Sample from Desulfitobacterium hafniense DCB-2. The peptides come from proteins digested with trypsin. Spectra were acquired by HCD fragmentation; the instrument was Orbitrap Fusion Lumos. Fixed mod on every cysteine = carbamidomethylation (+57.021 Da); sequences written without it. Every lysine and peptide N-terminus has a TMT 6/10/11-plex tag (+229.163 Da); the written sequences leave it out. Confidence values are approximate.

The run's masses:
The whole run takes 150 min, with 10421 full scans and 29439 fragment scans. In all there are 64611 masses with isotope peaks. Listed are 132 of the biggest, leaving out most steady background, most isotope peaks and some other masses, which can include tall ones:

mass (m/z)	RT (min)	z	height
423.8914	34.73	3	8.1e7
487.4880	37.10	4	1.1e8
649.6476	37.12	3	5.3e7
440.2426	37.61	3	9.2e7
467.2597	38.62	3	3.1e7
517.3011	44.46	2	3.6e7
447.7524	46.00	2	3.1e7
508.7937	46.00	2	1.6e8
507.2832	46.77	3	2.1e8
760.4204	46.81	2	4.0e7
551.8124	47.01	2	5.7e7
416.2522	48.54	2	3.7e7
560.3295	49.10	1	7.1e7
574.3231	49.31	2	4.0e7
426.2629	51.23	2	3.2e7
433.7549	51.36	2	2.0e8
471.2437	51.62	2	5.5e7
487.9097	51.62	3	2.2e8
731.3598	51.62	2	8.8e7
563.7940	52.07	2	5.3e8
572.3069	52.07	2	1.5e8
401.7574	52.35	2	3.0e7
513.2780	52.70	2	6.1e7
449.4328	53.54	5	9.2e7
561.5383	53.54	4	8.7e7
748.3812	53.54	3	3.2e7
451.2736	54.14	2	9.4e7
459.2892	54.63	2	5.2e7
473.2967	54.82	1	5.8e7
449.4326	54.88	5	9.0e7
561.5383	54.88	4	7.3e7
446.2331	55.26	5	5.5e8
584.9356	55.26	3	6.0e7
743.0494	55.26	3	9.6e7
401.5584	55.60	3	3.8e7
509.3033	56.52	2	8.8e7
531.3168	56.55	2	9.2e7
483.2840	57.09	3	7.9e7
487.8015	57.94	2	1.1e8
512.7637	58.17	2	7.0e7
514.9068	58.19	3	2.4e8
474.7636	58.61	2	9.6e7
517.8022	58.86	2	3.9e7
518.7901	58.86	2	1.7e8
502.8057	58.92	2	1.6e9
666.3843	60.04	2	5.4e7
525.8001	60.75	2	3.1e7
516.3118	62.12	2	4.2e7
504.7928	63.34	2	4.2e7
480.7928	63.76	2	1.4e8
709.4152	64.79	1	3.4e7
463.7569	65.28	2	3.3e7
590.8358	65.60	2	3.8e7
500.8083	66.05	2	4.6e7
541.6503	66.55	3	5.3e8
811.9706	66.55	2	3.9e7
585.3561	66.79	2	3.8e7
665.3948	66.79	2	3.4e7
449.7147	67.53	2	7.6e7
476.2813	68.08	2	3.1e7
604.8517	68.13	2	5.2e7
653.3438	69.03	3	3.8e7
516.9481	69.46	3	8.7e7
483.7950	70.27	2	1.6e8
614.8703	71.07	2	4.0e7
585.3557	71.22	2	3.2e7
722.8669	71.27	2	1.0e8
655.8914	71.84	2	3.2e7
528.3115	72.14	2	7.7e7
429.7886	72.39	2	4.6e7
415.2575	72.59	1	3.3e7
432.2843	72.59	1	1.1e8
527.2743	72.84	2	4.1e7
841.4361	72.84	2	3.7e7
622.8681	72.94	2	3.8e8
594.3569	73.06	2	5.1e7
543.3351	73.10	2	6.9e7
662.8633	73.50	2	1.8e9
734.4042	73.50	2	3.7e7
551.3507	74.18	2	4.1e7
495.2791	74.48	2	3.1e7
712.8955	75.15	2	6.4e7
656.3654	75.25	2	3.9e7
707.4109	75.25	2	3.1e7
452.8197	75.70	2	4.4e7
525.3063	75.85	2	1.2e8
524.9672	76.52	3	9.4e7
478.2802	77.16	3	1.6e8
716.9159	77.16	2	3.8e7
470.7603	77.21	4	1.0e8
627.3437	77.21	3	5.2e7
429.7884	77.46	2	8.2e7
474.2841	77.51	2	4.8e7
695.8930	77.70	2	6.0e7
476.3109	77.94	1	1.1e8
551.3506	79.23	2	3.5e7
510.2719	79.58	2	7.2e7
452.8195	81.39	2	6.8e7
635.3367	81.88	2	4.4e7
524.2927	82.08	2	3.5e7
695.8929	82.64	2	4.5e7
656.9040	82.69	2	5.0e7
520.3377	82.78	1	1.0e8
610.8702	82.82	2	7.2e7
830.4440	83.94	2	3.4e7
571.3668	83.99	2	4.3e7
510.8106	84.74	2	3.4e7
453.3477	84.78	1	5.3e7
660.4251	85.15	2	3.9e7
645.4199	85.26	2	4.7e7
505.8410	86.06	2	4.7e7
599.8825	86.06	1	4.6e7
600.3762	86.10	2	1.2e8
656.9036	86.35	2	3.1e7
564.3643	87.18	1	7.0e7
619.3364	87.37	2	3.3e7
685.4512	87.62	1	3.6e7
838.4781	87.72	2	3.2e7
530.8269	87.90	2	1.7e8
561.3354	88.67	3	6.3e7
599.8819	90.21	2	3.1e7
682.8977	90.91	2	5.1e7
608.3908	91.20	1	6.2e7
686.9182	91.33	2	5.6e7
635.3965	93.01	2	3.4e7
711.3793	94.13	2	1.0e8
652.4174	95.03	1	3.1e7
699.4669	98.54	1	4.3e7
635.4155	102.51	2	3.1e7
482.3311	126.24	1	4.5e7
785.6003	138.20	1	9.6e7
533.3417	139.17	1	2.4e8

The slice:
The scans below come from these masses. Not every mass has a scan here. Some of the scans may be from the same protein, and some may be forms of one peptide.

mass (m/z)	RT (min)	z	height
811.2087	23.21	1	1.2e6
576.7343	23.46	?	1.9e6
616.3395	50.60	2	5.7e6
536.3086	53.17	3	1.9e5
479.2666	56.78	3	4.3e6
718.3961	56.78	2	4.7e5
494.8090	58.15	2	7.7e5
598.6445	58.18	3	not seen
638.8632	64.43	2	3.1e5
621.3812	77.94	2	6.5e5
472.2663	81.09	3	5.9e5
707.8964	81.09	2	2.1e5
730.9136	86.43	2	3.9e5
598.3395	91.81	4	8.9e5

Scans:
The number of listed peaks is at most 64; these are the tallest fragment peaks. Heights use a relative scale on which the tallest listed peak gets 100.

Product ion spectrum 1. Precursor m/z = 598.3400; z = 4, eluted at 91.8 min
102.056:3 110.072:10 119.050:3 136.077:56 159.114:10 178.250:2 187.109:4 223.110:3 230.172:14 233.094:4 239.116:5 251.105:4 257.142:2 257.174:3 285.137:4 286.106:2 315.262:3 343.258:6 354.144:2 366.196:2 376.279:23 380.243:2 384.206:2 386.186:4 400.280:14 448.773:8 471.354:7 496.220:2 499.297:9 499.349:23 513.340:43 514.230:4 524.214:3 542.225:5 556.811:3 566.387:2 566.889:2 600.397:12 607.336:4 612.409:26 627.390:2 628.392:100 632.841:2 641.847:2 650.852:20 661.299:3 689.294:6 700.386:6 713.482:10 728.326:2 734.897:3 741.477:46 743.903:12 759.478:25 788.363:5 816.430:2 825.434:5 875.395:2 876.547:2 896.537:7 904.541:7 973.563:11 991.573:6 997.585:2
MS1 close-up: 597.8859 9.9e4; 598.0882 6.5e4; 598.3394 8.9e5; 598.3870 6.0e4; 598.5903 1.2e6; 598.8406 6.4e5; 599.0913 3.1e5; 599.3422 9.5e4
Annotation:
- 376.279: y1
- 513.340: y2
- 257.174: y2++
- 612.409: y3
- 759.478: y4
- 380.243: y4++
- 896.537: y5
- 448.773: y5++
- 997.585: y6
- 499.297: y6++
- 556.811: y7++
- 607.336: y8++
- 650.852: y9++
- 700.386: y10++
- 743.903: y11++
- 825.434: y12++
- 343.258: b1
- 400.280: b2
- 499.349: b3
- 628.392: b4
- 741.477: b5
- 904.541: b6
- 991.573: b7
- 816.430: b13++
- 641.847: y9-H2O++
- 734.897: y11-H2O++
- 973.563: b7-H2O
- 315.262: a1
- 471.354: a3
- 600.397: a4
- 713.482: a5
- 876.547: a6
- 159.114: int SV-CO
- 187.109: int SV
- 223.110: int YS-CO
- 233.094: int YS-H2O
- 239.116: int TH
- 251.105: int YS
- 257.142: int HF-CO
- 285.137: int HF
- 354.144: int DTH
- 384.206: int HFV
- 386.186: int THF
- 102.056: immonium E
- 110.072: immonium H
- 136.077: immonium Y
- 230.172: cleaved tag
Interpretation: IGVEIYSVSTDTHFVHK
Confidence: 99%

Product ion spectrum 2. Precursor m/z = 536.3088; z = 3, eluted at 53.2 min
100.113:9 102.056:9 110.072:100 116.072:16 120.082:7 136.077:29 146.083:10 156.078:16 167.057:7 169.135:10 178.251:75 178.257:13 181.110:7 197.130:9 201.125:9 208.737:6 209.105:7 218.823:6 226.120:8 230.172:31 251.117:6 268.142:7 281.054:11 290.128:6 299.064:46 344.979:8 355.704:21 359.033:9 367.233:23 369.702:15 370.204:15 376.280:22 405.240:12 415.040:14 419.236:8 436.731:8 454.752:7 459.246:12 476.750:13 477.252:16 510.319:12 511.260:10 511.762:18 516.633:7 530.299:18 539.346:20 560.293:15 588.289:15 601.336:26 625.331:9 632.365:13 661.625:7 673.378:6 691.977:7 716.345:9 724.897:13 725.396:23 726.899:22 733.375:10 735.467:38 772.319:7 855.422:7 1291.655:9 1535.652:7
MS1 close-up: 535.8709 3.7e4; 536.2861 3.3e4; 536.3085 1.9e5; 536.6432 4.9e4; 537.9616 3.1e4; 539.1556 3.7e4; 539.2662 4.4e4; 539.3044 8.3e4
Annotation:
- 376.280: y1
- 539.346: y2
- 735.467: y4
- 510.319: y6++
- 459.246: b2
- 588.289: b3
- 716.345: b4
- 436.731: b5++
- 855.422: b5-NH3
- 560.293: a3
- 530.299: prec-H2O+++
- 102.056: immonium E
- 136.077: immonium Y
- 230.172: cleaved tag
Interpretation: DNEQRPVYK
Confidence: 99%

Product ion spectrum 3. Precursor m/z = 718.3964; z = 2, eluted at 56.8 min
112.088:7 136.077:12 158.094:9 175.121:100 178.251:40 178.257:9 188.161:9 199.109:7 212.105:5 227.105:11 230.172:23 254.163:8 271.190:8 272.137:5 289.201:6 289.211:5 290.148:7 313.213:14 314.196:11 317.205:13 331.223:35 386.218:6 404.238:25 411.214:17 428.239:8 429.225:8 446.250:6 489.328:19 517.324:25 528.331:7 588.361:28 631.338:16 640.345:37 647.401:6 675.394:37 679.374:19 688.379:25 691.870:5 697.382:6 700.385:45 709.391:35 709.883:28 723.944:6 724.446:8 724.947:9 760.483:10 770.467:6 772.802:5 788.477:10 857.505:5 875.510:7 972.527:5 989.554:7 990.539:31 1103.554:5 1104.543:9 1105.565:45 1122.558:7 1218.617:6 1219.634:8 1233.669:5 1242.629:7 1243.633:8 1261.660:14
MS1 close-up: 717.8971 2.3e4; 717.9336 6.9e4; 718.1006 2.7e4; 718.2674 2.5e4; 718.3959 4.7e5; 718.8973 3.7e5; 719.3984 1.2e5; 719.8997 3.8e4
Annotation:
- 175.121: y1
- 331.223: y2
- 446.250: y3
- 317.205: b1
- 404.238: b2
- 517.324: b3
- 588.361: b4
- 675.394: b5
- 788.477: b6
- 875.510: b7
- 990.539: b8
- 1105.565: b9
- 1261.660: b10
- 631.338: b10++
- 158.094: y1-NH3
- 313.213: y2-H2O
- 314.196: y2-NH3
- 428.239: y3-H2O
- 429.225: y3-NH3
- 770.467: b6-H2O
- 857.505: b7-H2O
- 972.527: b8-H2O
- 289.211: a1
- 489.328: a3
- 647.401: a5
- 760.483: a6
- 1233.669: a10
- 709.391: prec-H2O++
- 709.883: prec-NH3++
- 272.137: int DR
- 112.088: immonium R-NH3
- 230.172: cleaved tag
Interpretation: SSIASISDDRR
Confidence: 99%

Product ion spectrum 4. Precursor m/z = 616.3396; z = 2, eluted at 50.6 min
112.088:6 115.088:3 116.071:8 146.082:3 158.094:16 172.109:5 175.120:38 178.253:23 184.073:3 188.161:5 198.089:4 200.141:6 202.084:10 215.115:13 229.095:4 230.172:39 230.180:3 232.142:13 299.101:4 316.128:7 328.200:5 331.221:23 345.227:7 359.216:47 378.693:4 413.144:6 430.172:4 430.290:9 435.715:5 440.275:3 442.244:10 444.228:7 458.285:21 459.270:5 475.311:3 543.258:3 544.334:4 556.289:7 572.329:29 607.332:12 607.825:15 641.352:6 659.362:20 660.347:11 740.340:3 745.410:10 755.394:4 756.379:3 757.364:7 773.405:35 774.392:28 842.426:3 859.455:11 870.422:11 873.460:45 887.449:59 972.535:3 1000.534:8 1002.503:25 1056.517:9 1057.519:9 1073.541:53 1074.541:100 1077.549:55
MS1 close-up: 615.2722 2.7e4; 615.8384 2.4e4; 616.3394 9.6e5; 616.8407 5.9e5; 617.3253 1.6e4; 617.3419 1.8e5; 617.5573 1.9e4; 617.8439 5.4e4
Annotation:
- 175.120: y1
- 232.142: y2
- 345.227: y3
- 459.270: y4
- 660.347: y6
- 774.392: y7
- 873.460: y8
- 359.216: b1
- 458.285: b2
- 572.329: b3
- 659.362: b4
- 773.405: b5
- 887.449: b6
- 1000.534: b7
- 158.094: y1-NH3
- 215.115: y2-NH3
- 328.200: y3-NH3
- 442.244: y4-NH3
- 556.289: y5-NH3
- 757.364: y7-NH3
- 378.693: y7-H2O++
- 440.275: b2-H2O
- 641.352: b4-H2O
- 755.394: b5-H2O
- 756.379: b5-NH3
- 870.422: b6-NH3
- 331.221: a1
- 430.290: a2
- 544.334: a3
- 745.410: a5
- 859.455: a6
- 972.535: a7
- 607.332: prec-H2O++
- 607.825: prec-NH3++
- 184.073: int NS-H2O
- 202.084: int NS
- 229.095: int NN
- 316.128: int NSN
- 430.172: int NSNN
- 112.088: immonium R-NH3
- 230.172: cleaved tag
Interpretation: EVNSNNIGR
Confidence: 99%

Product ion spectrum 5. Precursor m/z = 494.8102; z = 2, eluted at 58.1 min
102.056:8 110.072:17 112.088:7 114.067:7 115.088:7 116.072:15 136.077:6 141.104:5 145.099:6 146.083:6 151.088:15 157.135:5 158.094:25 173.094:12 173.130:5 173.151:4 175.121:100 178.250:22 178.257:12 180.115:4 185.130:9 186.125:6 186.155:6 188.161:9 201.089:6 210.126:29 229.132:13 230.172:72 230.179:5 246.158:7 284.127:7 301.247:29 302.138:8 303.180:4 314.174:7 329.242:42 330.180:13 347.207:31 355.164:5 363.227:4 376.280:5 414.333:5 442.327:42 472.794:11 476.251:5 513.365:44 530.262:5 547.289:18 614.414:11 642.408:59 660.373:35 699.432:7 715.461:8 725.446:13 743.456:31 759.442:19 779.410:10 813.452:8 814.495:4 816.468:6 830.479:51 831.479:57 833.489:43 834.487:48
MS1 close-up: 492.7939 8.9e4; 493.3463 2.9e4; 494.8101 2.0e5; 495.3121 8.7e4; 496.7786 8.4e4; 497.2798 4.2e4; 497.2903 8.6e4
Annotation:
- 175.121: y1
- 246.158: y2
- 347.207: y3
- 476.251: y4
- 547.289: y5
- 660.373: y6
- 329.242: b1
- 442.327: b2
- 513.365: b3
- 642.408: b4
- 743.456: b5
- 814.495: b6
- 158.094: y1-NH3
- 229.132: y2-NH3
- 330.180: y3-NH3
- 530.262: y5-NH3
- 725.446: b5-H2O
- 301.247: a1
- 414.333: a2
- 614.414: a4
- 715.461: a5
- 145.099: int TA-CO
- 157.135: int IA-CO
- 173.094: int TA
- 185.130: int IA
- 201.089: int AE
- 284.127: int AET-H2O
- 302.138: int AET
- 314.174: int IAE
- 102.056: immonium E
- 112.088: immonium R-NH3
- 230.172: cleaved tag
Interpretation: VIAETAR
Confidence: 98%

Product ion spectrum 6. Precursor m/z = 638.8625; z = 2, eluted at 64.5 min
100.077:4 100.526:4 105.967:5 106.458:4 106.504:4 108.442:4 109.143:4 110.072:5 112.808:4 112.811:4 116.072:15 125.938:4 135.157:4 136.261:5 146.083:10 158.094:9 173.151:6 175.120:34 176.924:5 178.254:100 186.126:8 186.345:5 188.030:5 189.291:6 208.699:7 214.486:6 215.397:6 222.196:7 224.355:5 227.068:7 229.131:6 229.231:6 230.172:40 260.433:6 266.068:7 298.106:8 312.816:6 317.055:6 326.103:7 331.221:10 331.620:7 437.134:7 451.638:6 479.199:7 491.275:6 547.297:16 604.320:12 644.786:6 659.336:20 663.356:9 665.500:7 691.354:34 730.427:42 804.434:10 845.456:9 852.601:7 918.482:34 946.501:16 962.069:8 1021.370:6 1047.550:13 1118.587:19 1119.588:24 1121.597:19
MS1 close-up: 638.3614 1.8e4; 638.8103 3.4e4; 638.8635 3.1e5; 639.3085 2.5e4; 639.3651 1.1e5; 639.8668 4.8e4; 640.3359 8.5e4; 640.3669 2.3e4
Annotation:
- 175.120: y1
- 730.427: y7
- 845.456: y8
- 946.501: y9
- 331.221: b1
- 547.297: b3
- 604.320: b4
- 691.354: b5
- 804.434: b6
- 918.482: b7
- 158.094: y1-NH3
- 229.131: y2-NH3
- 663.356: a5
- 230.172: cleaved tag
Interpretation: TTDGSINLAR
Confidence: 99%

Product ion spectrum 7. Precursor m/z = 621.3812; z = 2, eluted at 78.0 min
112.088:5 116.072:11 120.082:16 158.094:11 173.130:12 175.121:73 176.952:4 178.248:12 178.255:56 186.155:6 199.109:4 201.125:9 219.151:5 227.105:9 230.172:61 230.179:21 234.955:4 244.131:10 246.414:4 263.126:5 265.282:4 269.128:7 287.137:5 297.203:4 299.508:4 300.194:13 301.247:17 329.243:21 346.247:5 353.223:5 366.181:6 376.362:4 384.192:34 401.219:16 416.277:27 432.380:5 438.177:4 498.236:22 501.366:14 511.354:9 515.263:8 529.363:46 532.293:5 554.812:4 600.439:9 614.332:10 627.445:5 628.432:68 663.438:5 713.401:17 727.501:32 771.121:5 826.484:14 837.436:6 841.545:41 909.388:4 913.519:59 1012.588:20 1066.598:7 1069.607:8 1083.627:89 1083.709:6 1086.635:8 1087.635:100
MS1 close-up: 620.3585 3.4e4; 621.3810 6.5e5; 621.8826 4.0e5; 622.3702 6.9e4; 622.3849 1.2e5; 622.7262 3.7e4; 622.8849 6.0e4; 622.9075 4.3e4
Annotation:
- 175.121: y1
- 401.219: y3
- 515.263: y4
- 614.332: y5
- 713.401: y6
- 826.484: y7
- 913.519: y8
- 329.243: b1
- 416.277: b2
- 529.363: b3
- 628.432: b4
- 727.501: b5
- 841.545: b6
- 158.094: y1-NH3
- 287.137: y2-NH3
- 384.192: y3-NH3
- 498.236: y4-NH3
- 511.354: b3-H2O
- 301.247: a1
- 501.366: a3
- 600.439: a4
- 173.130: int SI-CO
- 199.109: int PE-CO
- 201.125: int SI
- 227.105: int PE
- 300.194: int SIV
- 112.088: immonium R-NH3
- 230.172: cleaved tag
Interpretation: VSIVVNPER
Confidence: 99%

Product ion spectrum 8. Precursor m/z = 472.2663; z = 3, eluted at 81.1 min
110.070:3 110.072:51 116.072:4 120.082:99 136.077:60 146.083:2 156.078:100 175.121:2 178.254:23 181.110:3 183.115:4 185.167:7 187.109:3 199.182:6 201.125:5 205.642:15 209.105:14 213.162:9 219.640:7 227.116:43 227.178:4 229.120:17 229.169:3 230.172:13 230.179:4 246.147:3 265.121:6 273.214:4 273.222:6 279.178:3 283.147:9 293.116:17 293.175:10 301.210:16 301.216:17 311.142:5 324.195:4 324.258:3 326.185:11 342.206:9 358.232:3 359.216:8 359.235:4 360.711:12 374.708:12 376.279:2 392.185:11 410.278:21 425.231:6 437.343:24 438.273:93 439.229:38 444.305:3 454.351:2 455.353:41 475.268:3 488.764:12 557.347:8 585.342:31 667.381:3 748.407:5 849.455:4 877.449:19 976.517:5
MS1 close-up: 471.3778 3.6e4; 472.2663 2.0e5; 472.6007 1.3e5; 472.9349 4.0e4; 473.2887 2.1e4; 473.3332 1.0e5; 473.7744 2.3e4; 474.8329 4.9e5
Annotation:
- 156.078: y1
- 227.116: y2
- 326.185: y3
- 667.381: y6
- 301.210: b1
- 438.273: b2
- 219.640: b2++
- 585.342: b3
- 293.175: b3++
- 748.407: b4
- 374.708: b4++
- 877.449: b5
- 439.229: b5++
- 976.517: b6
- 488.764: b6++
- 209.105: y2-H2O
- 273.214: a1
- 410.278: a2
- 557.347: a3
- 849.455: a5
- 185.167: int VI-CO
- 201.125: int EV-CO
- 213.162: int VI
- 229.120: int EV
- 265.121: int YE-CO
- 283.147: int FY-CO
- 293.116: int YE
- 311.142: int FY
- 324.195: int EVI-H2O
- 342.206: int EVI
- 392.185: int YEV
- 110.072: immonium H
- 120.082: immonium F
- 136.077: immonium Y
- 230.172: cleaved tag
Interpretation: AHFYEVIVAH
Confidence: 99%

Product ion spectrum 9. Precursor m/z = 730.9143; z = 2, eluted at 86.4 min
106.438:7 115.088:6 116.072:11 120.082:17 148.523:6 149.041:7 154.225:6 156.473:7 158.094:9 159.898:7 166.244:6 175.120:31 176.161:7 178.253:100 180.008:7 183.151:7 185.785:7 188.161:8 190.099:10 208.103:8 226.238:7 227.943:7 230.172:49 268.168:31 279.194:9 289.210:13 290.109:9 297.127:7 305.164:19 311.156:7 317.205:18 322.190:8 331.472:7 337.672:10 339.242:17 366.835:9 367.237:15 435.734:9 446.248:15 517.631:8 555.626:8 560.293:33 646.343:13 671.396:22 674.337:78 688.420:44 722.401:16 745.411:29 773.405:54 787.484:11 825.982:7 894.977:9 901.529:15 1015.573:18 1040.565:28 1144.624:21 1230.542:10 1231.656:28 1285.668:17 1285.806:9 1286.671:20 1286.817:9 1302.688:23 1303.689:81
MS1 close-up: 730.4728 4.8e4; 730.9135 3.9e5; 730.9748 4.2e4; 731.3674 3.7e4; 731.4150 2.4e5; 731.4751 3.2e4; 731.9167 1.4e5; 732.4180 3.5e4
Annotation:
- 175.120: y1
- 322.190: y2
- 688.420: y6
- 787.484: y7
- 901.529: y8
- 1015.573: y9
- 1144.624: y10
- 317.205: b1
- 446.248: b2
- 560.293: b3
- 674.337: b4
- 773.405: b5
- 1040.565: b8
- 158.094: y1-NH3
- 305.164: y2-NH3
- 671.396: y6-NH3
- 289.210: a1
- 646.343: a4
- 745.411: a5
- 722.401: prec-NH3++
- 268.168: int PLG
- 367.237: int VPLG
- 120.082: immonium F
- 230.172: cleaved tag
Interpretation: SENNVPLGVFR
Confidence: 99%

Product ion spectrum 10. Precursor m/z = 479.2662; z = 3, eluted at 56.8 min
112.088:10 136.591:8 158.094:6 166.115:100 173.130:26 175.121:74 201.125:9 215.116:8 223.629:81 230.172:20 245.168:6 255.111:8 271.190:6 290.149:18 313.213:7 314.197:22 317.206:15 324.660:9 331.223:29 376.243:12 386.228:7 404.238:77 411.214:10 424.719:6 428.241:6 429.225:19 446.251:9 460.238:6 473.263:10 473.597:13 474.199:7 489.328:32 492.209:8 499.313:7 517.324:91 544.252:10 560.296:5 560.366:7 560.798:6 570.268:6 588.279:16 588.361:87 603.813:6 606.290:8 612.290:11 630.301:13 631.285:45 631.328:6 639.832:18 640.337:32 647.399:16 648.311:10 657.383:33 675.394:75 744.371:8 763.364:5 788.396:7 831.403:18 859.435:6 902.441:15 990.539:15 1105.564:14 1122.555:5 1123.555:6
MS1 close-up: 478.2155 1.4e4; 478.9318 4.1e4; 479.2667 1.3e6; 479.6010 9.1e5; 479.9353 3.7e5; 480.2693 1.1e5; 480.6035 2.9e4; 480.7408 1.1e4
The same neutral mass as scan 3, in a different charge state and at about the same time. Recurring here: scan 3's b3, b4, b5, b8, b9, y1, y2 and y3.
Annotation:
- 175.121: y1
- 331.223: y2
- 166.115: y2++
- 446.251: y3
- 223.629: y3++
- 648.311: y5
- 324.660: y5++
- 424.719: y7++
- 460.238: y8++
- 560.296: y10++
- 317.206: b1
- 404.238: b2
- 517.324: b3
- 588.361: b4
- 675.394: b5
- 990.539: b8
- 1105.564: b9
- 158.094: y1-NH3
- 313.213: y2-H2O
- 314.197: y2-NH3
- 428.241: y3-H2O
- 429.225: y3-NH3
- 215.116: y3-NH3++
- 544.252: y4-NH3
- 630.301: y5-H2O
- 631.285: y5-NH3
- 744.371: y6-NH3
- 831.403: y7-NH3
- 902.441: y8-NH3
- 386.228: b2-H2O
- 499.313: b3-H2O
- 657.383: b5-H2O
- 376.243: a2
- 489.328: a3
- 560.366: a4
- 647.399: a5
- 473.263: prec-H2O+++
- 173.130: int SI-CO
- 201.125: int SI
- 474.199: int SDDR
- 112.088: immonium R-NH3
- 230.172: cleaved tag
- 473.597: prec-H2O+++ isotope
- 560.798: y10++ isotope
Interpretation: SSIASISDDRR
Confidence: 99%

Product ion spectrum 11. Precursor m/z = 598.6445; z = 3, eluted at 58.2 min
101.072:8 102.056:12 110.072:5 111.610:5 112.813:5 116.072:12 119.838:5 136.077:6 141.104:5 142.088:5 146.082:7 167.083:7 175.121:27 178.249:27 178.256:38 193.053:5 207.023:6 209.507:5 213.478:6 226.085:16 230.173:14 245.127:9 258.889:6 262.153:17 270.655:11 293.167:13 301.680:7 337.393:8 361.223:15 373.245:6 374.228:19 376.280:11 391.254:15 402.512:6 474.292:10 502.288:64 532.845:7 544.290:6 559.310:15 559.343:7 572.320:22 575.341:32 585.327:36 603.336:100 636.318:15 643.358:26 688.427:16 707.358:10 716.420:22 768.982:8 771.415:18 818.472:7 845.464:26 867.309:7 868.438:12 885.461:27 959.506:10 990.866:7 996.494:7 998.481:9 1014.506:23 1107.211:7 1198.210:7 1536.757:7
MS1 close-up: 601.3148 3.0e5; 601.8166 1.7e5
Annotation:
- 175.121: y1
- 262.153: y2
- 361.223: y3
- 636.318: y5
- 707.358: y6
- 374.228: b2
- 502.288: b3
- 603.336: b4
- 716.420: b5
- 845.464: b6
- 959.506: b7
- 245.127: y2-NH3
- 572.320: y5-CH4SO
- 643.358: y6-CH4SO
- 771.415: y7-CH4SO
- 885.461: y8-CH4SO
- 1014.506: y9-CH4SO
- 585.327: b4-H2O
- 474.292: a3
- 575.341: a4
- 688.427: a5
- 101.072: immonium Q
- 102.056: immonium E
- 230.173: cleaved tag
Interpretation: GSQTIENQAQM[+15.9949]VSR
Confidence: 99%

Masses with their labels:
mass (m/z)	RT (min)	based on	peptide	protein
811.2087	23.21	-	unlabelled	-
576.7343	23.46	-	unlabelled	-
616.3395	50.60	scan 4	EVNSNNIGR	Alkyl hydroperoxide reductase C (B8FTZ4)
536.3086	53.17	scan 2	DNEQRPVYK	UspA domain protein (B8G108)
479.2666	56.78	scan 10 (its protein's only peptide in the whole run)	SSIASISDDRR	L-lactate permease (B8FPJ2) (rests on one peptide)
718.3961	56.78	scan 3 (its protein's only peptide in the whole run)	SSIASISDDRR	L-lactate permease (B8FPJ2) (rests on one peptide)
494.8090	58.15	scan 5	VIAETAR	UspA domain protein (B8G108)
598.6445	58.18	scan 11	GSQTIENQAQM[+15.9949]VSR	IMP dehydrogenase (B8G1I1)
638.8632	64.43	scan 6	TTDGSINLAR	dapA
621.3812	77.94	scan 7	VSIVVNPER	purH
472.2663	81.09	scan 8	AHFYEVIVAH	purH
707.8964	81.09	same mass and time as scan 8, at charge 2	AHFYEVIVAH	purH
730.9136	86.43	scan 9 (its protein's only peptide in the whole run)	SENNVPLGVFR	4Fe-4S ferredoxin iron-sulfur binding domain protein (B8G138) (rests on one peptide)
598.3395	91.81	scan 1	IGVEIYSVSTDTHFVHK	Alkyl hydroperoxide reductase C (B8FTZ4)

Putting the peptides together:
- Scans 1 and 4: 2 peptides of Alkyl hydroperoxide reductase C (Dhaf_0476, B8FTZ4). These scans cover residues 64-80 and 135-143 of its 187 residues.
- Scans 2 and 5: 2 peptides of UspA domain protein (Dhaf_1164, B8G108). These scans cover residues 80-95 of its 227 residues.
- Scans 7 and 8: 2 peptides of Bifunctional purine biosynthesis protein PurH (purH, B8FP05). These scans cover residues 140-148 and 328-337 of its 518 residues.